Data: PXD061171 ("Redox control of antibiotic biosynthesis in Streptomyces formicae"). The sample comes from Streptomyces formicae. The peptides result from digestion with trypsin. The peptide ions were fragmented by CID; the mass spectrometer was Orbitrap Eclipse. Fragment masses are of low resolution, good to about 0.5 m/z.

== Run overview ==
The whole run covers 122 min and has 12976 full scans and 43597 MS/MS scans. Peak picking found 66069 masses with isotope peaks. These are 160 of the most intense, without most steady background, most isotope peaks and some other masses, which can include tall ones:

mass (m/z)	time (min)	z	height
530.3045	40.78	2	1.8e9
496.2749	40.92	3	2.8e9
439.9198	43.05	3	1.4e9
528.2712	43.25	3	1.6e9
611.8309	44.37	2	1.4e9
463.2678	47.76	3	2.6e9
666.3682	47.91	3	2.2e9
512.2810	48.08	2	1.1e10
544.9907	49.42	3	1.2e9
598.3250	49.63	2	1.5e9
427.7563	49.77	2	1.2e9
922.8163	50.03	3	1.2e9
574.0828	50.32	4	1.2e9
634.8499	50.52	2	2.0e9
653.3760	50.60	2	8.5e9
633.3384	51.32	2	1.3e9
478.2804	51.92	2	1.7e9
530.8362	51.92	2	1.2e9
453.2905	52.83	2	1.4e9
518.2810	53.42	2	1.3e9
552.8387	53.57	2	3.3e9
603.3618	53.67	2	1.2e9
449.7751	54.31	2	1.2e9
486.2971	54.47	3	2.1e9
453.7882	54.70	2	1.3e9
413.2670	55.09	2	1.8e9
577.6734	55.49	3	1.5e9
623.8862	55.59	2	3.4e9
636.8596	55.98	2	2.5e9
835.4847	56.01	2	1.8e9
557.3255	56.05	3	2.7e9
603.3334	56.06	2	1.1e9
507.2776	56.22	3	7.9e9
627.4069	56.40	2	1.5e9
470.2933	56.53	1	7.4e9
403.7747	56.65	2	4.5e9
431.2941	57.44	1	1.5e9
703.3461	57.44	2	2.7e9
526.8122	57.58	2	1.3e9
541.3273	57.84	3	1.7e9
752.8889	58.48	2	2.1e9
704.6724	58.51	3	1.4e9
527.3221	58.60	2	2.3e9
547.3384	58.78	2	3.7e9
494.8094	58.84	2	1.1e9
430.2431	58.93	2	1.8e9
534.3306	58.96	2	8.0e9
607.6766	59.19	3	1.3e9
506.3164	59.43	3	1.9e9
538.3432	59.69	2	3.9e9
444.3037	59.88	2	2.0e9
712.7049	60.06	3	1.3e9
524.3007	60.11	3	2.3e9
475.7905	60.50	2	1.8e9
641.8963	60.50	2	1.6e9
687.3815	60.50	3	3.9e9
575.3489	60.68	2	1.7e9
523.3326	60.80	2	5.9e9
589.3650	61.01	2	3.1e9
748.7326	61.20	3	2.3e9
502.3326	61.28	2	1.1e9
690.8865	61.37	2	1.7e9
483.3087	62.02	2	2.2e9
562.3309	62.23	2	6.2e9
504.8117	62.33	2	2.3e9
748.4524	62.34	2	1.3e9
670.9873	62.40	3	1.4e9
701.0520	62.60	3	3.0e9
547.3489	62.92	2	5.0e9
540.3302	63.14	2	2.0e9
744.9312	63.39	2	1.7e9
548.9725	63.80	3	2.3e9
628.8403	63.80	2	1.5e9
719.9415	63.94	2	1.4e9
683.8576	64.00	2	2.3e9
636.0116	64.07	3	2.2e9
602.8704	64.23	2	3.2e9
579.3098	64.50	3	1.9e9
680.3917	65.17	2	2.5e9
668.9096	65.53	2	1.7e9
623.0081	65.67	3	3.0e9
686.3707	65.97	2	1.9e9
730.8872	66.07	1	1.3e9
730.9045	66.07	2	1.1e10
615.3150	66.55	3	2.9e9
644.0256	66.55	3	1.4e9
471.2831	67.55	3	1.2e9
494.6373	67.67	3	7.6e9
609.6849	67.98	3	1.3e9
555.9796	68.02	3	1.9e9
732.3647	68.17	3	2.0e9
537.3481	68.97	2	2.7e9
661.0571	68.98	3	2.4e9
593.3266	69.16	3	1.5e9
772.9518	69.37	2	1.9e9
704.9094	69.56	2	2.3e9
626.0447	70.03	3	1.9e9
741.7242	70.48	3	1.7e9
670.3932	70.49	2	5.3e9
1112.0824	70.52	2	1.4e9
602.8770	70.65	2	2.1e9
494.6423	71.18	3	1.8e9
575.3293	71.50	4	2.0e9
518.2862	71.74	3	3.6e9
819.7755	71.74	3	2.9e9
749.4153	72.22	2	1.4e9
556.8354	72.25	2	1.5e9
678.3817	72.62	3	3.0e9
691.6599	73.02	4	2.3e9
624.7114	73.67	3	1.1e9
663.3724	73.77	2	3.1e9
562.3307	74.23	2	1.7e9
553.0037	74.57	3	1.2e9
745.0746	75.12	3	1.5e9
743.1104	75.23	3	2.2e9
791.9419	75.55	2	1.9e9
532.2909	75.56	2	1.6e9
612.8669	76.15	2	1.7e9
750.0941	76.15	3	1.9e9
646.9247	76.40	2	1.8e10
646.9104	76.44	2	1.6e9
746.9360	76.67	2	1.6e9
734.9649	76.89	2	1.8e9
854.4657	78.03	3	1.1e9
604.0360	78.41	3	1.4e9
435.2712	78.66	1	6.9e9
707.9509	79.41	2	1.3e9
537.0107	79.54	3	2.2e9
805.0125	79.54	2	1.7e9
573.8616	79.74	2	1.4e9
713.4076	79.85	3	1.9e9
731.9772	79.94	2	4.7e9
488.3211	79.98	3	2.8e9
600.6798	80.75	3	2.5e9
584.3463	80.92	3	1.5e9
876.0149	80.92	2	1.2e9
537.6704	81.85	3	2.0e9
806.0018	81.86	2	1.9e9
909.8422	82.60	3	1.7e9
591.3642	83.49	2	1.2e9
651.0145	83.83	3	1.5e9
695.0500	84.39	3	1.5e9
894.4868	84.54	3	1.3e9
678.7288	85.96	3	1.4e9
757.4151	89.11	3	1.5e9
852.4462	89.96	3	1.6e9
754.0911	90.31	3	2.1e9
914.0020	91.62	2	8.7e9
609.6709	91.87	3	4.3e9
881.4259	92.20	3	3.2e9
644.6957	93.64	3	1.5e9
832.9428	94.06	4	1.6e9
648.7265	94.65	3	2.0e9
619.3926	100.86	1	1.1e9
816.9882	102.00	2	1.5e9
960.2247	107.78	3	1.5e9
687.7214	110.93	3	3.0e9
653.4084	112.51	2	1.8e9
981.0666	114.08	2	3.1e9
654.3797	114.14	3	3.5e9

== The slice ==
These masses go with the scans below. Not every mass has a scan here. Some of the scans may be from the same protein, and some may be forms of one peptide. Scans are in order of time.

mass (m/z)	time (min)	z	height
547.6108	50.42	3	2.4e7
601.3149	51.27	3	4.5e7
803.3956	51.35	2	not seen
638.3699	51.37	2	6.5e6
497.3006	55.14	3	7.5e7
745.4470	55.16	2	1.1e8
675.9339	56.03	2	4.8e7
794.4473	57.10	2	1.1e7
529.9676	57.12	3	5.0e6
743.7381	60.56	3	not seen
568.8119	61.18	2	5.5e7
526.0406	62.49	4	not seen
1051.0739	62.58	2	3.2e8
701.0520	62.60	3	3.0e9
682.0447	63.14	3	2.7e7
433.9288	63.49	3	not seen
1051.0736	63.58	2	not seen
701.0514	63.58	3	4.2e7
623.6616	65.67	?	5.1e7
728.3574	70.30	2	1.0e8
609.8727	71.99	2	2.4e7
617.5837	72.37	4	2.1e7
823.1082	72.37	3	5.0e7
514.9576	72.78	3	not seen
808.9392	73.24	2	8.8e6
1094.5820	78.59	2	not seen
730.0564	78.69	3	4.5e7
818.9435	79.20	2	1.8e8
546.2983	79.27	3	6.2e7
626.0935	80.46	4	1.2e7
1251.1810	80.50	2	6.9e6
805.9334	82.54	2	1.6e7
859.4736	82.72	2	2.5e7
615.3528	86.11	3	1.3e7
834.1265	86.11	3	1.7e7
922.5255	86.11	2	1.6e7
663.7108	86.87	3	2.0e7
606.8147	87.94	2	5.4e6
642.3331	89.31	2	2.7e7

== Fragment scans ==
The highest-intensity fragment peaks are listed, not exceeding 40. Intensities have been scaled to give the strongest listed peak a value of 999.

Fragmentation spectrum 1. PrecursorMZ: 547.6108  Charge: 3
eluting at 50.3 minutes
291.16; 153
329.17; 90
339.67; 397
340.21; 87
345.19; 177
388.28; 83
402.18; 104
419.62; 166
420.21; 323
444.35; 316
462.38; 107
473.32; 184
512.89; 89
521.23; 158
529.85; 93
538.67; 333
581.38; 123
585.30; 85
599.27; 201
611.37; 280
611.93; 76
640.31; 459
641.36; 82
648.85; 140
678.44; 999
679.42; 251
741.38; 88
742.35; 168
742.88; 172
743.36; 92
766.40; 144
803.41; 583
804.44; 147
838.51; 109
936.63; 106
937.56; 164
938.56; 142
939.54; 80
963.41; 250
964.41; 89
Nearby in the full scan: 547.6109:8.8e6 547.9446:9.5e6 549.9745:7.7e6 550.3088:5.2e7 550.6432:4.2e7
Best match: (tmtpro)-DYGYC(cam)PHVVAR
Est. probability: 0.99
Could also be: none found
Source protein: GAF domain-containing protein (KY5_7164, A0A291QKT3)
Peak assignments:
ion	m/z
y3	345.19
y4	444.35
y5	581.38
y5 2+	291.16
y6	678.44
y6 2+	339.67
y7	838.51
y7 2+	419.62
y9 2+	529.85
y10 2+	611.37
b3	640.31
b4	803.41
b5	963.41
b7 2+	599.27
b8 2+	648.85
b5-H2O 2+	473.32
b3 M+1	641.36
y6 M+1	679.42
b4 M+1	804.44
b5 M+1	964.41

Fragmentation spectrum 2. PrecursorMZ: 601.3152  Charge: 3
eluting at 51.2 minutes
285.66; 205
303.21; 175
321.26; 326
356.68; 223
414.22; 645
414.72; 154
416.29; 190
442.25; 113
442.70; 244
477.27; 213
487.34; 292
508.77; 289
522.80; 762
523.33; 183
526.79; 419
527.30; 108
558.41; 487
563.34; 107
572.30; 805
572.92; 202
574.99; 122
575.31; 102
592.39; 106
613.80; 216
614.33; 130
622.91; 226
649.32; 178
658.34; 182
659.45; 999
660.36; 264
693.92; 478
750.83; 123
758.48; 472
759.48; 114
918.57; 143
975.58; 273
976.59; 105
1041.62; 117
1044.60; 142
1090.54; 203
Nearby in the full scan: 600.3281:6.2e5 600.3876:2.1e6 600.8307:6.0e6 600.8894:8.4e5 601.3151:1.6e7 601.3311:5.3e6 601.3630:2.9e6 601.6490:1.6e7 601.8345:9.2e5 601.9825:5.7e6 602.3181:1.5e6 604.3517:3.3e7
Best match: (tmtpro)-HAGAADGC(cam)VTAALGAR
Est. probability: 0.99
Could also be: none found
Source protein: Putative lipoprotein (KY5_3557, A0A291QAS8)
Peak assignments:
ion	m/z
y3	303.21
y4	416.29
y5	487.34
y6	558.41
y7	659.45
y8	758.48
y9	918.57
y10	975.58
y11	1090.54
b1	442.25
b3 2+	285.66
b4 2+	321.26
b5 2+	356.68
b6 2+	414.72
b7 2+	442.70
b8	1044.60
b8 2+	522.80
b9 2+	572.30
b10 2+	622.91
b11 2+	658.34
b12 2+	693.92
b13 2+	750.83
b9-H2O 2+	563.34
b10-H2O 2+	613.80
b11-H2O 2+	649.32
y7 M+1	660.36
y8 M+1	759.48
y10 M+1	976.59

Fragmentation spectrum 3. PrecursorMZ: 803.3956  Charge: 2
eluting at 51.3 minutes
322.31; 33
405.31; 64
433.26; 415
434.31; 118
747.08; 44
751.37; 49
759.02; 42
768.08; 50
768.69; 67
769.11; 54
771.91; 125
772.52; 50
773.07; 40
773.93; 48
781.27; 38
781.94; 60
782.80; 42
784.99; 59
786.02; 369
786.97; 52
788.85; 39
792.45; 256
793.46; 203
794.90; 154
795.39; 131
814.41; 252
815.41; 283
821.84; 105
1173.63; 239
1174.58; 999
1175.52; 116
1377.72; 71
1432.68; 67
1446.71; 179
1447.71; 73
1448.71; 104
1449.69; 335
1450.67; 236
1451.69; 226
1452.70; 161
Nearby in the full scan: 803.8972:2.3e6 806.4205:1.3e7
Best match: (tmtpro)-QPFDTSSNYSR
Est. probability: 0.60
Could also be: none found
Source protein: non-specific serine/threonine protein kinase (KY5_8007c, A0A291QNH2), if the peptide is right
Peak assignments:
ion	m/z
y7	814.41
y10	1173.63
b1	433.26
b4	792.45
a1	405.31
b1 M+1	434.31

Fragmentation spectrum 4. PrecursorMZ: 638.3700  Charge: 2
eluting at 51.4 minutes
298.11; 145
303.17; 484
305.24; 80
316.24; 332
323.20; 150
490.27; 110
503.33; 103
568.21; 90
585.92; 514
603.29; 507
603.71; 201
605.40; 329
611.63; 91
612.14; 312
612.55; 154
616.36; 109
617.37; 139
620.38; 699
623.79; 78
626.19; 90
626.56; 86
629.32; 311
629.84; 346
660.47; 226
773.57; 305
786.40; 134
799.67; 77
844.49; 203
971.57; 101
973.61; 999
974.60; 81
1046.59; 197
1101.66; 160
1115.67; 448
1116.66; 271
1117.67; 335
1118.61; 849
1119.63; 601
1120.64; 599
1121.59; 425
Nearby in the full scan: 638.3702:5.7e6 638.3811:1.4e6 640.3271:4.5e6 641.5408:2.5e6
Best match: (tmtpro)-GQGLLAEQR
Est. probability: 0.99
Could also be: none found
Source protein: SnoaL-like domain-containing protein (KY5_7786, A0A291QMT7)
Peak assignments:
ion	m/z
y2	303.17
y4	503.33
y5	616.36
y7	786.40
b2	490.27
b4	660.47
b5	773.57
b6	844.49
b7	973.61
b8	1101.66
prec-H2O 2+	629.32
b7 M+1	974.60

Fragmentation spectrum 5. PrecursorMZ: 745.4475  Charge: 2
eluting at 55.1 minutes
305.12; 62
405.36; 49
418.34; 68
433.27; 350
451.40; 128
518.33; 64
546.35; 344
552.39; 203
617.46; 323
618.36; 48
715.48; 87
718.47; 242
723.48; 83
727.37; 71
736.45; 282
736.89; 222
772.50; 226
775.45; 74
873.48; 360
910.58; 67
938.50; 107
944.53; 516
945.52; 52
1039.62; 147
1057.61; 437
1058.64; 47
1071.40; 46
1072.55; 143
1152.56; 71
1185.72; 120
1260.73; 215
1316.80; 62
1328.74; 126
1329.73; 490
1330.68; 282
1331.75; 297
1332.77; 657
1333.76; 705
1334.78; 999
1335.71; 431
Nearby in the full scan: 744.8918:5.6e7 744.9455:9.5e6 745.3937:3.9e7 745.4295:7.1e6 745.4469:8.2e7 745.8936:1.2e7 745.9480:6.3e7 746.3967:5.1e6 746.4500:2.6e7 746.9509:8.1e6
Best match: (tmtpro)-QIATGYTK(tmtpro)
Est. probability: 0.99
Could also be: none found
Source protein: Peptidase S8/S53 domain-containing protein (KY5_5080, A0A291QEW0)
Peak assignments:
ion	m/z
y1	451.40
y2	552.39
y3	715.48
y4	772.50
y5	873.48
y6	944.53
y7	1057.61
b1	433.27
b2	546.35
b3	617.46
b4	718.47
b5	775.45
b6	938.50
b7	1039.62
a1	405.36
a2	518.33
a6	910.58
prec-H2O 2+	736.45
b3 M+1	618.36
y6 M+1	945.52
y7 M+1	1058.64

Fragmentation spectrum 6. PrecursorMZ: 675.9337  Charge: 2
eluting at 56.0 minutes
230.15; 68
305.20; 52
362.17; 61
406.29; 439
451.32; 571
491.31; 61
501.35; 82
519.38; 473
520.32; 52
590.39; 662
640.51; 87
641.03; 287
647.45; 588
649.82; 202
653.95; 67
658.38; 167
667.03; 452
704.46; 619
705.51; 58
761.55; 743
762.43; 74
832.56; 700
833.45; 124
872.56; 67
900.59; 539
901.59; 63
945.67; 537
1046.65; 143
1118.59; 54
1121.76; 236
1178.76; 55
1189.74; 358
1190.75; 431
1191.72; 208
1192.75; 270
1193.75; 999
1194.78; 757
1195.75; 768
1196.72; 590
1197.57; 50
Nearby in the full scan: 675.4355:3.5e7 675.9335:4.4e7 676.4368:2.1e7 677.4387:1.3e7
Best match: (tmtpro)-TIAGGPVK(tmtpro)
Est. probability: 0.99
Could also be: none found
Source protein: Peptidase S8/S53 domain-containing protein (KY5_5080, A0A291QEW0)
Peak assignments:
ion	m/z
y1	451.32
y4	704.46
y5	761.55
y6	832.56
y7	945.67
b1	406.29
b2	519.38
b3	590.39
b7	900.59
b2-H2O	501.35
a2	491.31
a7	872.56
y3 or b4	647.45
prec-H2O 2+	667.03
b2 M+1	520.32
y4 M+1	705.51
y5 M+1	762.43
y6 M+1	833.45
b7 M+1	901.59

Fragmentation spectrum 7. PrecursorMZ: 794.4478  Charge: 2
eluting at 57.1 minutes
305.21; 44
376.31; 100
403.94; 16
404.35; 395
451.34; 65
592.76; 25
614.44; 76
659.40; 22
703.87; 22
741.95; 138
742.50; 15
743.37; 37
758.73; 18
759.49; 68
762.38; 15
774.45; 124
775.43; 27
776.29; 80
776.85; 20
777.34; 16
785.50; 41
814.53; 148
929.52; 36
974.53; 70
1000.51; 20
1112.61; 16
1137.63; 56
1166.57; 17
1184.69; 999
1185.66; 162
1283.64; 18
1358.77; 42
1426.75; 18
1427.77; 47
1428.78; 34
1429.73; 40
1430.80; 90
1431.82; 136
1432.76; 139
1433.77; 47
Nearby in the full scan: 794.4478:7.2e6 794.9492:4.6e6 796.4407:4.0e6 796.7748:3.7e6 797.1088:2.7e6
Best match: (tmtpro)-VPSADAEYK(tmtpro)
Est. probability: 0.99
Could also be: none found
Source protein: Peptidase S8/S53 domain-containing protein (KY5_5080, A0A291QEW0)
Peak assignments:
ion	m/z
y1	451.34
y2	614.44
y3	743.37
y4	814.53
y5	929.52
y6	1000.51
y8	1184.69
y8 2+	592.76
b1	404.35
b4	659.40
b5	774.45
b7	974.53
b8	1137.63
a1	376.31
prec-H2O 2+	785.50
b5 M+1	775.43
y8 M+1	1185.66

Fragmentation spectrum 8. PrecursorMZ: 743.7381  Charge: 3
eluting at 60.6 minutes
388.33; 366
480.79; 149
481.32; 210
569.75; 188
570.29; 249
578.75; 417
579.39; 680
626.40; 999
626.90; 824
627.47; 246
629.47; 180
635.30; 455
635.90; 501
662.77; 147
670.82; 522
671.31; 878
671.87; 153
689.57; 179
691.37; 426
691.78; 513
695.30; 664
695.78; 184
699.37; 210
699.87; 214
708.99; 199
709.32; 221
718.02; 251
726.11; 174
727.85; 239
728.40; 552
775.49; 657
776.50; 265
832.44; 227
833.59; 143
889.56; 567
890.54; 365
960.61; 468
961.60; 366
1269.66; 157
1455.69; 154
Best match: (tmtpro)-GDATEYNTIAGGPVK(tmtpro)Q
Est. probability: 0.90
Could also be: none found
Source protein: Peptidase S8/S53 domain-containing protein (KY5_5080, A0A291QEW0)
Peak assignments:
ion	m/z
y2	579.39
y4	775.49
y4 2+	388.33
y5	832.44
y6	889.56
y7	960.61
y7 2+	480.79
b8 2+	578.75
b9	1269.66
b9 2+	635.30
b10 2+	671.31
b11 2+	699.37
b12 2+	727.85
b8-H2O 2+	569.75
b9-H2O 2+	626.40
y5 M+1	833.59
y6 M+1	890.54
y7 M+1	961.60

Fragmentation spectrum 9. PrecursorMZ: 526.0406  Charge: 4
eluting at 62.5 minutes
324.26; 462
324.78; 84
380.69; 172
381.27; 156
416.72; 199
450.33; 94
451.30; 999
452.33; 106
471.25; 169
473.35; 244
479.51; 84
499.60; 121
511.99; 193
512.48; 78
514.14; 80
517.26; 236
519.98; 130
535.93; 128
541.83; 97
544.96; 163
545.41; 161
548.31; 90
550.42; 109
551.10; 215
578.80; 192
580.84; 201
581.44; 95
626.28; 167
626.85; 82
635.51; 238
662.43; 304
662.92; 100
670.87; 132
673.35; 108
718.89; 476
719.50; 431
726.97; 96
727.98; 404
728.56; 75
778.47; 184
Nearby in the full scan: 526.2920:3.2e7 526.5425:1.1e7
Relative to scan 8, the neutral mass is about 128.06 Da lighter. Recurring here: that scan's b8 2+, b9 2+, b10 2+ and b12 2+. Moved by the same mass, divided by the ion's charge: that scan's y2 to 451.30 (y1 here), y4 2+ to 324.26 (y3 2+ here).
Best match: (tmtpro)-GDATEYNTIAGGPVK(tmtpro)
Est. probability: 0.99
Could also be: none found
Source protein: Peptidase S8/S53 domain-containing protein (KY5_5080, A0A291QEW0)
Peak assignments:
ion	m/z
y1	451.30
y2	550.42
y3 2+	324.26
y7 2+	473.35
y9 2+	580.84
y10 2+	662.43
y11 2+	726.97
b3	548.31
b5	778.47
b8 2+	578.80
b9 2+	635.51
b10 2+	670.87
b12 2+	727.98
b12-H2O 2+	718.89
y1 M+1	452.33

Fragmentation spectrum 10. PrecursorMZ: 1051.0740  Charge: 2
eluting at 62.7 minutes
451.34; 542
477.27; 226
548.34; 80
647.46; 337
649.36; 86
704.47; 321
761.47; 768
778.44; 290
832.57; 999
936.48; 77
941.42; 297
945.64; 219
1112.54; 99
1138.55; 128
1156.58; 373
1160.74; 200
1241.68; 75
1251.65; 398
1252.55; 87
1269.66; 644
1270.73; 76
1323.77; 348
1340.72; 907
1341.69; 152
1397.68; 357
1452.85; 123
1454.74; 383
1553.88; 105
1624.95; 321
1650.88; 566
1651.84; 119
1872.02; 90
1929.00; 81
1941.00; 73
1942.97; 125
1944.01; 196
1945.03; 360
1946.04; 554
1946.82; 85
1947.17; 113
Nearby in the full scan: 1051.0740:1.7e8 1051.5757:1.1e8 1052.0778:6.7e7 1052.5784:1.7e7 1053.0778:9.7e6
The same neutral mass as scan 9, at another charge and at about the same time. The peaks in common include that scan's b3, b5 and y1.
Best match: (tmtpro)-GDATEYNTIAGGPVK(tmtpro)
Est. probability: 0.99
Could also be: none found
Source protein: Peptidase S8/S53 domain-containing protein (KY5_5080, A0A291QEW0)
Peak assignments:
ion	m/z
y1	451.34
y3	647.46
y4	704.47
y5	761.47
y6	832.57
y7	945.64
y9	1160.74
y10	1323.77
y11	1452.85
y12	1553.88
y13	1624.95
b2	477.27
b3	548.34
b4	649.36
b5	778.44
b6	941.42
b8	1156.58
b9	1269.66
b10	1340.72
b11	1397.68
b12	1454.74
b14	1650.88
b8-H2O	1138.55
b9-H2O	1251.65
a9	1241.68
b9-H2O M+1	1252.55
b9 M+1	1270.73
b10 M+1	1341.69
b14 M+1	1651.84

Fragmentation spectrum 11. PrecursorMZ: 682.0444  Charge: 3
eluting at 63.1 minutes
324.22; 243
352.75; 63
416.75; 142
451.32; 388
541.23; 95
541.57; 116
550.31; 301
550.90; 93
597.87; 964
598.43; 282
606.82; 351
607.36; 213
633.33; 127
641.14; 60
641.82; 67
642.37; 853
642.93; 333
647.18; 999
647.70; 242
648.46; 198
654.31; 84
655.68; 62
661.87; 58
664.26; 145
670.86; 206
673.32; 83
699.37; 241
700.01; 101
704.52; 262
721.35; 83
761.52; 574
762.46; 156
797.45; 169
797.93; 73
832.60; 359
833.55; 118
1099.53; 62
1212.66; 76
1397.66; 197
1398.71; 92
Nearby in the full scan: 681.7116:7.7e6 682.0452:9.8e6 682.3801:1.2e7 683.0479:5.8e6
Relative to scan 9, this peptide measures about 57.02 Da lighter. The peaks in common include that scan's y1 and y3 2+. Moved by the same mass, divided by the ion's charge: scan 9's b5 to 721.35 (b4 here), b9 2+ to 606.82 (b8 2+ here), b10 2+ to 642.37 (b9 2+ here), b12 2+ to 699.37 (b11 2+ here).
Best match: (tmtpro)-DATEYNTIAGGPVK(tmtpro)
Est. probability: 0.99
Could also be: none found
Source protein: Peptidase S8/S53 domain-containing protein (KY5_5080, A0A291QEW0)
Peak assignments:
ion	m/z
y1	451.32
y3 2+	324.22
y4	704.52
y4 2+	352.75
y5	761.52
y6	832.60
y6 2+	416.75
b4	721.35
b7	1099.53
b8	1212.66
b8 2+	606.82
b9 2+	642.37
b10 2+	670.86
b11	1397.66
b11 2+	699.37
b13 2+	797.45
b7-H2O 2+	541.57
b8-H2O 2+	597.87
b9-H2O 2+	633.33
b10-H2O 2+	661.87
y2 or b7 2+	550.31
y5 M+1	762.46
y6 M+1	833.55
b11 M+1	1398.71

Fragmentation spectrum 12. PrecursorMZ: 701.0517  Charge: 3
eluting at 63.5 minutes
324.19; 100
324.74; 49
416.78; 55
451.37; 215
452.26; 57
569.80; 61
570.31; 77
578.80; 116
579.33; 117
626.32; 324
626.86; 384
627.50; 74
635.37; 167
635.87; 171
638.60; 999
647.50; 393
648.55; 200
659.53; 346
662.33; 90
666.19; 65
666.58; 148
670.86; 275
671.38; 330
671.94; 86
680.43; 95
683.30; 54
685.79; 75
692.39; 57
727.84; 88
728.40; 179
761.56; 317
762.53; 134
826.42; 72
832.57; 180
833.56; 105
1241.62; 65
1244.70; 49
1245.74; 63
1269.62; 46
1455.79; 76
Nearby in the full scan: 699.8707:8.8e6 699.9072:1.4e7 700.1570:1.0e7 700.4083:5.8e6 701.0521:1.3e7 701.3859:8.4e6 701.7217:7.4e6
Same neutral mass as scan 9, in a different charge state. Shared peaks include scan 9's b8 2+, b9 2+, b10 2+, b12 2+, y1 and y3 2+.
Best match: (tmtpro)-GDATEYNTIAGGPVK(tmtpro)
Est. probability: 0.90
Could also be: none found
Source protein: Peptidase S8/S53 domain-containing protein (KY5_5080, A0A291QEW0)
Peak assignments:
ion	m/z
y1	451.37
y3	647.50
y3 2+	324.19
y5	761.56
y6	832.57
y6 2+	416.78
b8 2+	578.80
b9	1269.62
b9 2+	635.37
b10 2+	670.86
b12 2+	727.84
b14 2+	826.42
b8-H2O 2+	569.80
b9-H2O 2+	626.32
y1 M+1	452.26
y3 M+1	648.55
y5 M+1	762.53
y6 M+1	833.56

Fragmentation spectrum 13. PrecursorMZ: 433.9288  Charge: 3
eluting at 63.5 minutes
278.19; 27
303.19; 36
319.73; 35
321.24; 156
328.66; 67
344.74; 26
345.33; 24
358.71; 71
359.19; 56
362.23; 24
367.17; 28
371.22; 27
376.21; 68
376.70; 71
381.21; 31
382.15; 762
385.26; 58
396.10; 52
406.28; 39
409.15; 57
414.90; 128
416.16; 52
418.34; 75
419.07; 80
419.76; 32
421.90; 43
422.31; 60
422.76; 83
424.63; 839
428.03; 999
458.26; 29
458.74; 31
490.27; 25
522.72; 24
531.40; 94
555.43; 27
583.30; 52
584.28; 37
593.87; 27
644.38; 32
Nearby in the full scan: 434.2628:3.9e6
Best match: (tmtpro)-LHTILDGAR
Est. probability: 0.90
Could also be: none found
Source protein: Siderophore biosynthesis non-ribosomal peptide synthetase modules, Bacillibactin synthetase component F (KY5_0911, A0A291Q2I1)
Peak assignments:
ion	m/z
y3	303.19
y5	531.40
y6	644.38
b2	555.43
prec-H2O 3+	428.03

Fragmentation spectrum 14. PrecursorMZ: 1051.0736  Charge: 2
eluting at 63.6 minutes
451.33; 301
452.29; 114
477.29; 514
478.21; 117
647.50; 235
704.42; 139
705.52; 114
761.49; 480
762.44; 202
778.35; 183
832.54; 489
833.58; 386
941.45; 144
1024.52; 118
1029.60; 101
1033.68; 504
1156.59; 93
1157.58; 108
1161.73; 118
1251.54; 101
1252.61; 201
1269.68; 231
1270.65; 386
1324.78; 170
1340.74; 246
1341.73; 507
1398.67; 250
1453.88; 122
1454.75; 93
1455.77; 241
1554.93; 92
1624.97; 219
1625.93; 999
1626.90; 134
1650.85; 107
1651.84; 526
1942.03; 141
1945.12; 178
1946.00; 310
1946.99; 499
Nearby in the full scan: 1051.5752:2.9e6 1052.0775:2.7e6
Same neutral mass as scan 12, at another charge and at about the same time. Shared peaks include that scan's b9, y1, y3, y5 and y6.
Best match: (tmtpro)-GDATEYNTIAGGPVK(tmtpro)
Est. probability: 0.99
Could also be: none found
Source protein: Peptidase S8/S53 domain-containing protein (KY5_5080, A0A291QEW0)
Peak assignments:
ion	m/z
y1	451.33
y3	647.50
y4	704.42
y5	761.49
y6	832.54
y13	1624.97
b2	477.29
b5	778.35
b6	941.45
b8	1156.59
b9	1269.68
b10	1340.74
b12	1454.75
b14	1650.85
y8-NH3	1029.60
b9-NH3	1252.61
y1 M+1	452.29
b2 M+1	478.21
y5 M+1	762.44

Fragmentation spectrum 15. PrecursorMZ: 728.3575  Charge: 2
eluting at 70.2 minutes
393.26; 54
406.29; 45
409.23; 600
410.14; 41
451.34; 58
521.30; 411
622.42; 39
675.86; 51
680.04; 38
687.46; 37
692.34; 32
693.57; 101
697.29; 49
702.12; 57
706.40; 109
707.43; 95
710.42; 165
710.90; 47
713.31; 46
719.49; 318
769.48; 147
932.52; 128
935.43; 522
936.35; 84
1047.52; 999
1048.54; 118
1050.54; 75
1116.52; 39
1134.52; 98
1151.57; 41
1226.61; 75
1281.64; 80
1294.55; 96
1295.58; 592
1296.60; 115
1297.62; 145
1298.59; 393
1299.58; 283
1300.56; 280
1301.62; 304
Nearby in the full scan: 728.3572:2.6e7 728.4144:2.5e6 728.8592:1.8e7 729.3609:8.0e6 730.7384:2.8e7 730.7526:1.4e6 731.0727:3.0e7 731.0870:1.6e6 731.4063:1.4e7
Best match: (tmtpro)-TDTFYDSFR
Est. probability: 0.99
Could also be: none found
Source protein: Putative lipoprotein (KY5_3557, A0A291QAS8)
Peak assignments:
ion	m/z
y3	409.23
y5	687.46
y7	935.43
y8	1050.54
b1	406.29
b2	521.30
b3	622.42
b4	769.48
b5	932.52
b6	1047.52
b7	1134.52
b8	1281.64
b7-H2O	1116.52
prec-H2O 2+	719.49
y3 M+1	410.14
y7 M+1	936.35
b6 M+1	1048.54

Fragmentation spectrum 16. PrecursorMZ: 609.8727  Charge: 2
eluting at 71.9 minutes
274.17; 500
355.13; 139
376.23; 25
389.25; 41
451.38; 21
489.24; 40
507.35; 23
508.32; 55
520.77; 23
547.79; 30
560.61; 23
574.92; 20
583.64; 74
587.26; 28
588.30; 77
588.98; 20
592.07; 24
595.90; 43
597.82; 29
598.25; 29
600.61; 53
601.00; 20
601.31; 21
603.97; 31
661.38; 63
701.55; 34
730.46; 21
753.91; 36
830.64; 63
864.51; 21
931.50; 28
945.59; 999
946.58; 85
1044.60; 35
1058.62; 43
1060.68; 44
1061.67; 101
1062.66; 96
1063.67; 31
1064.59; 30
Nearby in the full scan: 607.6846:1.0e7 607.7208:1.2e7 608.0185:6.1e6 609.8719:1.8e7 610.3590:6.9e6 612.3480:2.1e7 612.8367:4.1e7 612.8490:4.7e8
Best match: (tmtpro)-ALVLEDVR
Est. probability: 0.99
Could also be: none found
Source protein: GAF domain-containing protein (KY5_7164, A0A291QKT3)
Peak assignments:
ion	m/z
y2	274.17
y3	389.25
y6	730.46
b1	376.23
b2	489.24
b3	588.30
b4	701.55
b5	830.64
b6	945.59
b7	1044.60
prec-H2O 2+	601.00
b6 M+1	946.58

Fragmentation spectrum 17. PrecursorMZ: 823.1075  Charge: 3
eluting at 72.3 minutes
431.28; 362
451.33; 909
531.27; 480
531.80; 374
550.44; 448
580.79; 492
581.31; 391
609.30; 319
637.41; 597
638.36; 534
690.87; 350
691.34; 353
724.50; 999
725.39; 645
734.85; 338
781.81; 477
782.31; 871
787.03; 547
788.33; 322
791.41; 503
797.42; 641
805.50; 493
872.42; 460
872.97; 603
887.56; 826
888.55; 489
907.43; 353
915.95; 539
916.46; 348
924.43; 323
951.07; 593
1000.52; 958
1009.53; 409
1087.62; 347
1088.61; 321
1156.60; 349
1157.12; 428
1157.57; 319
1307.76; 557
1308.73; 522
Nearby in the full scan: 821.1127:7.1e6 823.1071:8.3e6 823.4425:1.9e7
Best match: (tmtpro)-FADGQTHVGYSLYSSVK(tmtpro)
Est. probability: 0.99
Could also be: none found
Source protein: Peptidase S8/S53 domain-containing protein (KY5_5080, A0A291QEW0)
Peak assignments:
ion	m/z
y1	451.33
y2	550.44
y3	637.41
y4	724.50
y5	887.56
y7	1087.62
y9	1307.76
b6	924.43
b7 2+	531.27
b8 2+	580.79
b9 2+	609.30
b10 2+	691.34
b11 2+	734.85
b13 2+	872.42
b14 2+ or y14 2+	915.95
y5 M+1	888.55
y9 M+1	1308.73

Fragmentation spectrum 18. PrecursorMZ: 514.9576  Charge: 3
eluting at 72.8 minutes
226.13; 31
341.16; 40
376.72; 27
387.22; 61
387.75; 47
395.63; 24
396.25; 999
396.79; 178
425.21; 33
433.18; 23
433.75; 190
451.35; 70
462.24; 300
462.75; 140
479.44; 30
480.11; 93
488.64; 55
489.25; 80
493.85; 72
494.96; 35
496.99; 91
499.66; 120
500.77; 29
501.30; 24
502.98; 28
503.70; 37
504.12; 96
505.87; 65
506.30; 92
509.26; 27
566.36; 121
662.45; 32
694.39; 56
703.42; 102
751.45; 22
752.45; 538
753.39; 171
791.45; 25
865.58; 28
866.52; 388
Best match: (tmtpro)-FGGWPQDK(tmtpro)
Est. probability: 0.98
Could also be: none found
Source protein: Penicillin-binding protein 2 (mrdA, A0ABY3WZG4)
Peak assignments:
ion	m/z
y1	451.35
y3	694.39
y4	791.45
y4 2+	396.25
b4	752.45
b4 2+	376.72
b5 2+	425.21
y2 or b3	566.36
b4 M+1	753.39

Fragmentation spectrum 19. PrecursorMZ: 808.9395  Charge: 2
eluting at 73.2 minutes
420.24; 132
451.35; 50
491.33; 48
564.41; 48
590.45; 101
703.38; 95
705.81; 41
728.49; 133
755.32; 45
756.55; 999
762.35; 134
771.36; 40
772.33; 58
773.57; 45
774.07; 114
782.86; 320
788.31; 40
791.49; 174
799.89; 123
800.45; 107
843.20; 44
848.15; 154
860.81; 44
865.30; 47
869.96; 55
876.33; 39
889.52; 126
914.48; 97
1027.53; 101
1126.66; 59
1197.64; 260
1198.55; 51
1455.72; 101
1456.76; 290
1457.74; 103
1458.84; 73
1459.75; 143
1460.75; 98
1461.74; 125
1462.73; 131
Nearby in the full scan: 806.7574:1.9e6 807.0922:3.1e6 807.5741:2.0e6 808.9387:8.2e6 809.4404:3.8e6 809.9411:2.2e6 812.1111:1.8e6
Best match: (tmtpro)-DAVLGEWNGPVR
Est. probability: 0.90
Could also be: none found
Source protein: Siderophore biosynthesis non-ribosomal peptide synthetase modules, Bacillibactin synthetase component F (KY5_0911, A0A291Q2I1)
Peak assignments:
ion	m/z
y6	728.49
y8	914.48
y9	1027.53
y10	1126.66
y11	1197.64
b1	420.24
b2	491.33
b3	590.45
b4	703.38
b6	889.52
prec-H2O 2+	799.89
y11 M+1	1198.55

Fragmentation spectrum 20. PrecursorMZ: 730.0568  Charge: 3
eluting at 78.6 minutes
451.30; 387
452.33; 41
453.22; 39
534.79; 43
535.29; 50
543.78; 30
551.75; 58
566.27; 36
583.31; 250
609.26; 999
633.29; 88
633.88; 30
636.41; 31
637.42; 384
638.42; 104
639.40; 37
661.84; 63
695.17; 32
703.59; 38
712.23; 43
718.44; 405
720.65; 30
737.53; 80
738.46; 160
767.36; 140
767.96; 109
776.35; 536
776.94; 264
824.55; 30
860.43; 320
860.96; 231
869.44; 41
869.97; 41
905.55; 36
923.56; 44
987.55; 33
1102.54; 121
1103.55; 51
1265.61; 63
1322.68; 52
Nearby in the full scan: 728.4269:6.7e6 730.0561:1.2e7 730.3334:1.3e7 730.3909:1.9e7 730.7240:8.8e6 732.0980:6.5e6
Best match: (tmtpro)-AVYVSYDYGQTWK(tmtpro)
Est. probability: 0.99
Could also be: none found
Source protein: Peptidase S8/S53 domain-containing protein (KY5_5080, A0A291QEW0)
Peak assignments:
ion	m/z
y1	451.30
y2	637.42
y3	738.46
y5	923.56
y6 2+	543.78
b4	737.53
b5	824.55
b6	987.55
b7	1102.54
b7 2+	551.75
b8	1265.61
b8 2+	633.29
b9	1322.68
b9 2+	661.84
b12 2+	869.44
y5-H2O	905.55
y6-H2O 2+	534.79
b12-H2O 2+	860.43
b11 2+ or y10 2+	776.35
y1 M+1	452.33
b7 M+1	1103.55

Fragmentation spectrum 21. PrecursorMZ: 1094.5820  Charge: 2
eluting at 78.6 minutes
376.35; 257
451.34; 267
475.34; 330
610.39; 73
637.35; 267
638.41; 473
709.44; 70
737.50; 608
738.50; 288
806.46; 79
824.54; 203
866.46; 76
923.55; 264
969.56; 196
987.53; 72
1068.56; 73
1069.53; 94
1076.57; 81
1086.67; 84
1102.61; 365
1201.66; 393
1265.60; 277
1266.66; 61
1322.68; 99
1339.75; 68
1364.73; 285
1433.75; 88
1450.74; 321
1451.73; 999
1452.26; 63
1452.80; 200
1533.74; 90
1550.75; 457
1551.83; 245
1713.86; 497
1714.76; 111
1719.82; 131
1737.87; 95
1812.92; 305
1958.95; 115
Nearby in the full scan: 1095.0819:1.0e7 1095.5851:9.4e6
Same neutral mass as scan 20, in a different charge state and at about the same time. The peaks in common include scan 20's b6, b7, b8, b9, y1, y2, y3 and y5.
Best match: (tmtpro)-AVYVSYDYGQTWK(tmtpro)
Est. probability: 0.99
Could also be: none found
Source protein: Peptidase S8/S53 domain-containing protein (KY5_5080, A0A291QEW0)
Peak assignments:
ion	m/z
y1	451.34
y2	637.35
y3	738.50
y4	866.46
y5	923.55
y6	1086.67
y7	1201.66
y8	1364.73
y9	1451.73
y10	1550.75
y11	1713.86
y12	1812.92
b1	376.35
b2	475.34
b3	638.41
b4	737.50
b5	824.54
b6	987.53
b7	1102.61
b8	1265.60
b9	1322.68
b10	1450.74
b11	1551.83
b12	1737.87
y6-H2O	1068.56
y6-NH3	1069.53
b5-H2O	806.46
b6-H2O	969.56
b12-H2O	1719.82
a3	610.39
a4	709.44
b10-NH3 or y9-H2O	1433.75
b11-H2O or y10-NH3	1533.74
b8 M+1	1266.66
y11 M+1	1714.76

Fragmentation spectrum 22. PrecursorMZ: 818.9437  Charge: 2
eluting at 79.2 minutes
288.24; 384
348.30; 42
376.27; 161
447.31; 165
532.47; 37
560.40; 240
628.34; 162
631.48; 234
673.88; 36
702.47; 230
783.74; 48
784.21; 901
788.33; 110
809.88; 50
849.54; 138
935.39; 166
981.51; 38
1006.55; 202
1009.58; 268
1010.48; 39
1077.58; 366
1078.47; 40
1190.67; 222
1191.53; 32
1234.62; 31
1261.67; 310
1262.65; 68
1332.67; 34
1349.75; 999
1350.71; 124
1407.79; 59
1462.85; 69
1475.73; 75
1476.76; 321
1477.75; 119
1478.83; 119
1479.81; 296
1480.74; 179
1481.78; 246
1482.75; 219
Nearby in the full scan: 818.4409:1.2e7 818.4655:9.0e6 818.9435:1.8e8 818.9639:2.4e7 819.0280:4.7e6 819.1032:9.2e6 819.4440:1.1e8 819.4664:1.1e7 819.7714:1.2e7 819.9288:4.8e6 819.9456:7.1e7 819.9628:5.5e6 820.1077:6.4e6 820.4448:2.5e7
Best match: (tmtpro)-AALAAFC(cam)PGADLR
Est. probability: 0.99
Could also be: none found
Source protein: PIG-L family deacetylase (KY5_0154c, A0A291Q0R6)
Peak assignments:
ion	m/z
y2	288.24
y6	628.34
y7	788.33
y8	935.39
y9	1006.55
y10	1077.58
y11	1190.67
y12	1261.67
b1	376.27
b2	447.31
b3	560.40
b4	631.48
b5	702.47
b6	849.54
b7	1009.58
b10	1234.62
b11	1349.75
b12	1462.85
b11-NH3	1332.67
a1	348.30
a3	532.47
a7	981.51
prec-H2O 2+	809.88
b7 M+1	1010.48
y10 M+1	1078.47
y11 M+1	1191.53
y12 M+1	1262.65
b11 M+1	1350.71

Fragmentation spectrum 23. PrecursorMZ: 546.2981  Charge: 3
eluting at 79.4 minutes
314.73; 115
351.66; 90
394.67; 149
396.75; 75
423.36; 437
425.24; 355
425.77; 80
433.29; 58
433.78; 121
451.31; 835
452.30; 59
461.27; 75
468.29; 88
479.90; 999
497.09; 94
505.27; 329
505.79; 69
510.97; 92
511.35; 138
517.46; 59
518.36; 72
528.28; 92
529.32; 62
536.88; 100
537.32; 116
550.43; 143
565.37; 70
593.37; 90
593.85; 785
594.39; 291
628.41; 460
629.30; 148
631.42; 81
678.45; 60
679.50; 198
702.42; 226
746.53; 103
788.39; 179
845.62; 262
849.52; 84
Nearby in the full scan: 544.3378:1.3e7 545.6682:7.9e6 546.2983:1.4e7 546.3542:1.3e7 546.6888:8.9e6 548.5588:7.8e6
Same neutral mass as scan 22, at another charge and at about the same time. The peaks in common include that scan's b5, b6, y6 and y7.
Best match: (tmtpro)-AALAAFC(cam)PGADLR
Est. probability: 0.90
Could also be: none found
Source protein: PIG-L family deacetylase (KY5_0154c, A0A291Q0R6)
Peak assignments:
ion	m/z
y6	628.41
y6 2+	314.73
y7	788.39
y7 2+	394.67
y8 2+	468.29
b5	702.42
b6	849.52
b6 2+	425.24
b7 2+	505.27
b4 or y12 2+	631.42
y6 M+1	629.30

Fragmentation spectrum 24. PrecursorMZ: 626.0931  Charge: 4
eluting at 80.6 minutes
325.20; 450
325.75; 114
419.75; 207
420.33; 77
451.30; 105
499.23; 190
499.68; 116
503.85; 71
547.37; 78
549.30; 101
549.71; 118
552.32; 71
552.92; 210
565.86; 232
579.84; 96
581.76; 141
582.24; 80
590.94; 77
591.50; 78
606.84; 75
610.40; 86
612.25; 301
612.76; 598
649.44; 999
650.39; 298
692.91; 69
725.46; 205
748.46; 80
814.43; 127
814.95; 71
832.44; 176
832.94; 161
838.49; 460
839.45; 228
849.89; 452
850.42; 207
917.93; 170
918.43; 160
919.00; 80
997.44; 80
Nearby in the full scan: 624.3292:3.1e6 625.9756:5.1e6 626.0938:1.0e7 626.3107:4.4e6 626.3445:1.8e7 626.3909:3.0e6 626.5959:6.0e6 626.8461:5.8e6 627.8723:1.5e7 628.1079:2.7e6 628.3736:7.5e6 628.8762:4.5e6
Best match: (tmtpro)-AYGELPASSGGWSVSVPTK(tmtpro)
Est. probability: 0.90
Could also be: none found
Source protein: Peptidase S8/S53 domain-containing protein (KY5_5080, A0A291QEW0)
Peak assignments:
ion	m/z
y1	451.30
y2	552.32
y3	649.44
y3 2+	325.20
y14 2+	832.44
b4	725.46
b5	838.49
b7 2+	503.85
b8 2+	547.37
b9 2+	590.94
b10-H2O 2+	610.40
y4 or y12 2+	748.46
y3 M+1	650.39
b5 M+1	839.45

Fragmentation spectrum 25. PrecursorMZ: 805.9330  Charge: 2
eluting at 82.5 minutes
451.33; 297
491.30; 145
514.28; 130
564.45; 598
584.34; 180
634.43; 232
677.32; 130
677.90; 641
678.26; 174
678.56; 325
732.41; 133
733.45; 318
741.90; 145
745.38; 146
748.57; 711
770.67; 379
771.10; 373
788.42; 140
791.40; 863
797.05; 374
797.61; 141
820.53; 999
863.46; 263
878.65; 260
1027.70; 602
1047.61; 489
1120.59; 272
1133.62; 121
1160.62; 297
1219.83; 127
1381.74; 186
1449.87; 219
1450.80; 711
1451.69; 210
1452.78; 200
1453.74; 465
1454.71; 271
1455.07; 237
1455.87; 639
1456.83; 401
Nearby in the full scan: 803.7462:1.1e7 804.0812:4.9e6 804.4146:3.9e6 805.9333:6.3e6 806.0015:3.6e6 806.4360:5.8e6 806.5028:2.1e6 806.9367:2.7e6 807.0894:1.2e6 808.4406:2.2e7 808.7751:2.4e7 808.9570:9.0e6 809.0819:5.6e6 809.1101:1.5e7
Best match: (tmtpro)-WNADGTLAFVGR
Est. probability: 0.90
Could also be: none found
Source protein: Siderophore biosynthesis non-ribosomal peptide synthetase modules, Bacillibactin synthetase component F (KY5_0911, A0A291Q2I1)
Peak assignments:
ion	m/z
y8	820.53
y11	1120.59
b1	491.30
b4	791.40
b8	1133.62
y7-H2O	745.38
prec-H2O 2+	797.05

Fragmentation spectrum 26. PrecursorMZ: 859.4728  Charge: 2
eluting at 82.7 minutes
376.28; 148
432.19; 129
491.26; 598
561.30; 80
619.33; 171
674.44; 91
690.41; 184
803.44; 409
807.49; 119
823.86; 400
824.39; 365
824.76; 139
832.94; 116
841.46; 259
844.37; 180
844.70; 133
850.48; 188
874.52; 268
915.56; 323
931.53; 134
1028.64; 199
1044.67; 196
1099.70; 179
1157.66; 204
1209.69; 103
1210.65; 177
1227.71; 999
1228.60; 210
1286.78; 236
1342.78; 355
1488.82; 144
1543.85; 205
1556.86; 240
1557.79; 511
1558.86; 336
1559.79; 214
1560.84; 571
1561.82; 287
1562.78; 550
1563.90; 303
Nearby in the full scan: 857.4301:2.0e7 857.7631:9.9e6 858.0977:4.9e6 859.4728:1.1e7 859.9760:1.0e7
Best match: (tmtpro)-ADQALAGLLEQER
Est. probability: 0.99
Could also be: none found
Source protein: Transcriptional regulator, MarR family (KY5_3336, A0A291QA81)
Peak assignments:
ion	m/z
y3	432.19
y4	561.30
y5	674.44
y7	844.37
y8	915.56
y9	1028.64
y10	1099.70
y11	1227.71
y12	1342.78
b1	376.28
b2	491.26
b3	619.33
b4	690.41
b5	803.44
b6	874.52
b7	931.53
b8	1044.67
b9	1157.66
b10	1286.78
b12	1543.85
y11-H2O	1209.69
y11-NH3	1210.65
prec-H2O 2+	850.48
y11 M+1	1228.60

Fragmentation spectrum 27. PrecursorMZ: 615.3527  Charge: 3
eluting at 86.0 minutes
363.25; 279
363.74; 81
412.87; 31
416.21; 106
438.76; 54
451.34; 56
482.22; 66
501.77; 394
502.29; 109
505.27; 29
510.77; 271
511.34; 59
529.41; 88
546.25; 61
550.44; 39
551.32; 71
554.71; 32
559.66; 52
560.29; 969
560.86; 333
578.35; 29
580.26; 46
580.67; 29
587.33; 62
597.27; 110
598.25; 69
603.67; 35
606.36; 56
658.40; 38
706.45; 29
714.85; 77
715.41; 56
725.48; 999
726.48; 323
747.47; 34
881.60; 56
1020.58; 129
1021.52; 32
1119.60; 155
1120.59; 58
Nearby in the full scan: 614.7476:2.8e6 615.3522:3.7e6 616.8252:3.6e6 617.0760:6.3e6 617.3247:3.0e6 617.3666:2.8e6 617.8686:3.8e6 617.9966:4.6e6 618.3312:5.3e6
Best match: (tmtpro)-EALEESGVPVLGALR
Est. probability: 0.99
Could also be: none found
Source protein: Hydrogenobyrinate a,c-diamide synthase (cobB, A0A291Q507)
Peak assignments:
ion	m/z
y4	416.21
y5	529.41
y7	725.48
y7 2+	363.25
y8 2+	412.87
y9	881.60
b2	505.27
b4	747.47
b7	1020.58
b7 2+	510.77
b8	1119.60
b8 2+	560.29
b10 2+	658.40
b11 2+	714.85
b7-H2O 2+	501.77
b8-H2O 2+	551.32
y7 M+1	726.48
b7 M+1	1021.52
b8 M+1	1120.59

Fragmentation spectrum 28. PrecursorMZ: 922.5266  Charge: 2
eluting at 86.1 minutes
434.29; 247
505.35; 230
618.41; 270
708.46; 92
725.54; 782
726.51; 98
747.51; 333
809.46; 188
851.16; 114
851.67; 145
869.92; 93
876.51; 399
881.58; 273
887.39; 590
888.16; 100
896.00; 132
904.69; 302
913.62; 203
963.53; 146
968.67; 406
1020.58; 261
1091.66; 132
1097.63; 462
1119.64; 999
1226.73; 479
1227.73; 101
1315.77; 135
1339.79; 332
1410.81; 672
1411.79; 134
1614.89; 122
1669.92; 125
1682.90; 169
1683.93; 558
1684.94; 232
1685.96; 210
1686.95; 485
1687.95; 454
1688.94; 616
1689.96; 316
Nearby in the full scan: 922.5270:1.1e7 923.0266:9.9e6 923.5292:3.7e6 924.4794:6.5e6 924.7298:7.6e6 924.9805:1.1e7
Same neutral mass as scan 27, at another charge and at about the same time. The peaks in common include that scan's b2, b4, b7, b8, y7 and y9.
Best match: (tmtpro)-EALEESGVPVLGALR
Est. probability: 0.99
Could also be: none found
Source protein: Hydrogenobyrinate a,c-diamide synthase (cobB, A0A291Q507)
Peak assignments:
ion	m/z
y7	725.54
y9	881.58
y10	968.67
y11	1097.63
y12	1226.73
y13	1339.79
y14	1410.81
b1	434.29
b2	505.35
b3	618.41
b4	747.51
b5	876.51
b6	963.53
b7	1020.58
b8	1119.64
b10	1315.77
b14	1669.92
y7-NH3	708.46
a8	1091.66
prec-H2O 2+	913.62
y7 M+1	726.51
y12 M+1	1227.73
y14 M+1	1411.79

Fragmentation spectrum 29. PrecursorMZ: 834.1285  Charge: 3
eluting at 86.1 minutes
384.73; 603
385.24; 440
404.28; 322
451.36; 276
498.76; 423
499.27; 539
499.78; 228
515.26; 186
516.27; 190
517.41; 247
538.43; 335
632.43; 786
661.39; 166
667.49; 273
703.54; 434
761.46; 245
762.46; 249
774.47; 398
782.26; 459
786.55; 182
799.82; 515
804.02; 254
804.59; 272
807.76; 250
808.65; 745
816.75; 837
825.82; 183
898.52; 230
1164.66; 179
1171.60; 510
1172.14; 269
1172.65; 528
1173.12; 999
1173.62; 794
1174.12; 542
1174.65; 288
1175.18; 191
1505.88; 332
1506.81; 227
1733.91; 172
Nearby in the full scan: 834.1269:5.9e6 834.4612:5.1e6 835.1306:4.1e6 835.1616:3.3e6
Best match: (tmtpro)-TGVVLGTVC(cam)VVDVEPRPWGR
Est. probability: 0.90
Could also be: none found
Source protein: GAF domain-containing protein (KY5_7164, A0A291QKT3)
Peak assignments:
ion	m/z
y4	515.26
y6 2+	384.73
y8 2+	498.76
y10 3+	404.28
b4	661.39
b5	774.47
b8 2+	516.27
b9-H2O	1173.62

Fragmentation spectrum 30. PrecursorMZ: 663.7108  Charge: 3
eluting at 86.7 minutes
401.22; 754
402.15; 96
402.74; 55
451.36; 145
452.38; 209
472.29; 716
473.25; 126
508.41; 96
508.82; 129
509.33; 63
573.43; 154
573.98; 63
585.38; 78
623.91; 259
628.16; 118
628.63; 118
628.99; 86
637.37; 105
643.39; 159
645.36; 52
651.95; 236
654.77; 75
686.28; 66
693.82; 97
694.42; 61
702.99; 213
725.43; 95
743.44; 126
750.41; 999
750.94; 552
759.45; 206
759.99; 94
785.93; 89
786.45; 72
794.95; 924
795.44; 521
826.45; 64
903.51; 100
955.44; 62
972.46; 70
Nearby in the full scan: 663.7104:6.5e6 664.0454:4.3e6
Best match: (tmtpro)-TVGELVLETGTLAPER
Est. probability: 0.90
Could also be: none found
Source protein: non-specific serine/threonine protein kinase (KY5_8007c, A0A291QNH2)
Peak assignments:
ion	m/z
y3	401.22
y4	472.29
y5	585.38
y6	686.28
y7	743.44
b6	903.51
b8 2+	573.43
b9 2+	623.91
b11 2+	702.99
b12 2+	759.45
b13 2+	794.95
y7-H2O	725.43
y8-H2O	826.45
y9-H2O	955.44
b10-H2O 2+	643.39
b12-H2O 2+	750.41
b13-H2O 2+	785.93
y3 M+1	402.15
y4 M+1	473.25

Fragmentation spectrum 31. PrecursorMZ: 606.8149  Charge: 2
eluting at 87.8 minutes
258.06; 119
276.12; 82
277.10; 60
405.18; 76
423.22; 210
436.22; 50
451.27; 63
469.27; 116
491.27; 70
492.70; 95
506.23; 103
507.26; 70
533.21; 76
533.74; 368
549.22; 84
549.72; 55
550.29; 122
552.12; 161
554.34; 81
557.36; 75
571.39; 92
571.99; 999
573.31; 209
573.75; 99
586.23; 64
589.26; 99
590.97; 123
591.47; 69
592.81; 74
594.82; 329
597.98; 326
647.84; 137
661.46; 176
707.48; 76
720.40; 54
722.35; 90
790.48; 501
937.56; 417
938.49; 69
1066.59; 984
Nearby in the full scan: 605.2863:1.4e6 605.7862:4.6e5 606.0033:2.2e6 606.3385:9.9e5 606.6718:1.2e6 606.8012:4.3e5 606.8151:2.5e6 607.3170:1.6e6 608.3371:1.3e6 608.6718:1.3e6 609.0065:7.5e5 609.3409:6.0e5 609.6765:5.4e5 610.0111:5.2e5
Best match: (tmtpro)-WGLEFEQ
Est. probability: 0.99
Could also be: none found
Source protein: Peptidase S8/S53 domain-containing protein (KY5_5080, A0A291QEW0)
Peak assignments:
ion	m/z
y2	276.12
y3	423.22
y4	552.12
y6	722.35
b1	491.27
b3	661.46
b4	790.48
b5	937.56
b6	1066.59
y2-H2O	258.06
y3-H2O	405.18
prec-H2O 2+	597.98
b5 M+1	938.49

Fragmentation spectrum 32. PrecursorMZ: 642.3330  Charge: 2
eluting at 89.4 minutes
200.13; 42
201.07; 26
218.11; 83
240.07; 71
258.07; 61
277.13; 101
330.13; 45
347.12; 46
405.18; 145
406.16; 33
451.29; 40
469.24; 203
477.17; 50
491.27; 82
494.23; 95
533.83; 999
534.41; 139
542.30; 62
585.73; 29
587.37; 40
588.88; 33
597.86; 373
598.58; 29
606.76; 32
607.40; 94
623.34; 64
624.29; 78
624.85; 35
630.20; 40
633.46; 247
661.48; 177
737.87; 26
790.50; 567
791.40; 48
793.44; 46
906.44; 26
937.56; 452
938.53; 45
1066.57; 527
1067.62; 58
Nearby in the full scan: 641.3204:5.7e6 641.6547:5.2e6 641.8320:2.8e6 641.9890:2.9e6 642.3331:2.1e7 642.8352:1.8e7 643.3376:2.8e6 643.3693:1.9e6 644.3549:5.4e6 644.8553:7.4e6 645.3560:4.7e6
Against scan 31, the neutral mass is about 71.04 Da heavier. The peaks in common include scan 31's b1, b3, b4, b5 and b6. Moved by the same mass: that scan's y2 to 347.12 (y3 here), y3 to 494.23 (y4 here), y4 to 623.34 (y5 here), y6 to 793.44 (y7 here).
Best match: (tmtpro)-WGLEFEQA
Est. probability: 0.99
Could also be: none found
Source protein: Peptidase S8/S53 domain-containing protein (KY5_5080, A0A291QEW0)
Peak assignments:
ion	m/z
y2	218.11
y3	347.12
y4	494.23
y5	623.34
y7	793.44
b1	491.27
b3	661.48
b4	790.50
b5	937.56
b6	1066.57
y2-H2O	200.13
y3-NH3	330.13
y4-NH3	477.17
b4 M+1	791.40
b5 M+1	938.53
b6 M+1	1067.62

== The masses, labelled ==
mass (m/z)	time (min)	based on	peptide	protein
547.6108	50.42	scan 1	(tmtpro)-DYGYC(cam)PHVVAR	GAF domain-containing protein (A0A291QKT3)
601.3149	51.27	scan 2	(tmtpro)-HAGAADGC(cam)VTAALGAR	Putative lipoprotein (A0A291QAS8)
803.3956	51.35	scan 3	(tmtpro)-QPFDTSSNYSR (uncertain)	non-specific serine/threonine protein kinase (A0A291QNH2), if the peptide is right
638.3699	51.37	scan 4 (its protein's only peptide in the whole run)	(tmtpro)-GQGLLAEQR	SnoaL-like domain-containing protein (A0A291QMT7) (rests on one peptide)
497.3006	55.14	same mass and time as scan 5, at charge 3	(tmtpro)-QIATGYTK(tmtpro)	Peptidase S8/S53 domain-containing protein (A0A291QEW0)
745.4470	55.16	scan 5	(tmtpro)-QIATGYTK(tmtpro)	Peptidase S8/S53 domain-containing protein (A0A291QEW0)
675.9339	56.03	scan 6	(tmtpro)-TIAGGPVK(tmtpro)	Peptidase S8/S53 domain-containing protein (A0A291QEW0)
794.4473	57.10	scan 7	(tmtpro)-VPSADAEYK(tmtpro)	Peptidase S8/S53 domain-containing protein (A0A291QEW0)
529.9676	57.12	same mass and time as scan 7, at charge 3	(tmtpro)-VPSADAEYK(tmtpro)	Peptidase S8/S53 domain-containing protein (A0A291QEW0)
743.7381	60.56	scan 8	(tmtpro)-GDATEYNTIAGGPVK(tmtpro)Q	Peptidase S8/S53 domain-containing protein (A0A291QEW0)
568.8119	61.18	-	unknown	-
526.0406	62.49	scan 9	(tmtpro)-GDATEYNTIAGGPVK(tmtpro)	Peptidase S8/S53 domain-containing protein (A0A291QEW0)
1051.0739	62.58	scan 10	(tmtpro)-GDATEYNTIAGGPVK(tmtpro)	Peptidase S8/S53 domain-containing protein (A0A291QEW0)
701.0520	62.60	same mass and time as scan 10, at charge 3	(tmtpro)-GDATEYNTIAGGPVK(tmtpro)	Peptidase S8/S53 domain-containing protein (A0A291QEW0)
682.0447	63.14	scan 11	(tmtpro)-DATEYNTIAGGPVK(tmtpro)	Peptidase S8/S53 domain-containing protein (A0A291QEW0)
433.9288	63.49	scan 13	(tmtpro)-LHTILDGAR	Siderophore biosynthesis non-ribosomal peptide synthetase modules, Bacillibactin synthetase component F (A0A291Q2I1)
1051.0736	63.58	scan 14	(tmtpro)-GDATEYNTIAGGPVK(tmtpro)	Peptidase S8/S53 domain-containing protein (A0A291QEW0)
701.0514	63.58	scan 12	(tmtpro)-GDATEYNTIAGGPVK(tmtpro)	Peptidase S8/S53 domain-containing protein (A0A291QEW0)
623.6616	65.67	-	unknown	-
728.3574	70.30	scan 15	(tmtpro)-TDTFYDSFR	Putative lipoprotein (A0A291QAS8)
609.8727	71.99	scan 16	(tmtpro)-ALVLEDVR	GAF domain-containing protein (A0A291QKT3)
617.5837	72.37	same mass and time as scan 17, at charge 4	(tmtpro)-FADGQTHVGYSLYSSVK(tmtpro)	Peptidase S8/S53 domain-containing protein (A0A291QEW0)
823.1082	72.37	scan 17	(tmtpro)-FADGQTHVGYSLYSSVK(tmtpro)	Peptidase S8/S53 domain-containing protein (A0A291QEW0)
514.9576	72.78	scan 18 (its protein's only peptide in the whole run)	(tmtpro)-FGGWPQDK(tmtpro)	mrdA (rests on one peptide)
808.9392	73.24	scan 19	(tmtpro)-DAVLGEWNGPVR	Siderophore biosynthesis non-ribosomal peptide synthetase modules, Bacillibactin synthetase component F (A0A291Q2I1)
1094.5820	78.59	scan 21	(tmtpro)-AVYVSYDYGQTWK(tmtpro)	Peptidase S8/S53 domain-containing protein (A0A291QEW0)
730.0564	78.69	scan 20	(tmtpro)-AVYVSYDYGQTWK(tmtpro)	Peptidase S8/S53 domain-containing protein (A0A291QEW0)
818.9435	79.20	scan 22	(tmtpro)-AALAAFC(cam)PGADLR	PIG-L family deacetylase (A0A291Q0R6)
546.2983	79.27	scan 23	(tmtpro)-AALAAFC(cam)PGADLR	PIG-L family deacetylase (A0A291Q0R6)
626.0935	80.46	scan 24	(tmtpro)-AYGELPASSGGWSVSVPTK(tmtpro)	Peptidase S8/S53 domain-containing protein (A0A291QEW0)
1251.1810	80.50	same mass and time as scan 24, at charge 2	(tmtpro)-AYGELPASSGGWSVSVPTK(tmtpro)	Peptidase S8/S53 domain-containing protein (A0A291QEW0)
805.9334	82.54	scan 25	(tmtpro)-WNADGTLAFVGR	Siderophore biosynthesis non-ribosomal peptide synthetase modules, Bacillibactin synthetase component F (A0A291Q2I1)
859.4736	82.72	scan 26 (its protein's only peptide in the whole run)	(tmtpro)-ADQALAGLLEQER	Transcriptional regulator, MarR family (A0A291QA81) (rests on one peptide)
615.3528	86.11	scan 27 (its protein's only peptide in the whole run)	(tmtpro)-EALEESGVPVLGALR	cobB (rests on one peptide)
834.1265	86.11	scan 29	(tmtpro)-TGVVLGTVC(cam)VVDVEPRPWGR	GAF domain-containing protein (A0A291QKT3)
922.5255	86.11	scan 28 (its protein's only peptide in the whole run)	(tmtpro)-EALEESGVPVLGALR	cobB (rests on one peptide)
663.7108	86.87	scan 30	(tmtpro)-TVGELVLETGTLAPER	non-specific serine/threonine protein kinase (A0A291QNH2)
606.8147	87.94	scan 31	(tmtpro)-WGLEFEQ	Peptidase S8/S53 domain-containing protein (A0A291QEW0)
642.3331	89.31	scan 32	(tmtpro)-WGLEFEQA	Peptidase S8/S53 domain-containing protein (A0A291QEW0)

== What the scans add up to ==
- Scans 1, 16 and 29: 3 peptides of GAF domain-containing protein (KY5_7164, A0A291QKT3). These scans cover residues 85-95, 98-105 and 133-152 of its 177 residues.
- Scans 2 and 15: 2 peptides of Putative lipoprotein (KY5_3557, A0A291QAS8). These scans cover residues 181-205 of its 374 residues.
- Scans 5, 6, 7, 8, 9, 10, 11, 12, 14, 17, 20, 21, 24, 31 and 32: 11 peptides of Peptidase S8/S53 domain-containing protein (KY5_5080, A0A291QEW0). These scans cover residues 780-802, 829-847, 864-871, 933-949, 974-982 and 1058-1070 of its 1115 residues.
- Scans 13, 19 and 25: 3 peptides of Siderophore biosynthesis non-ribosomal peptide synthetase modules, Bacillibactin synthetase component F (KY5_0911, A0A291Q2I1). These scans cover residues 564-572, 860-871 and 1528-1539 of its 2612 residues.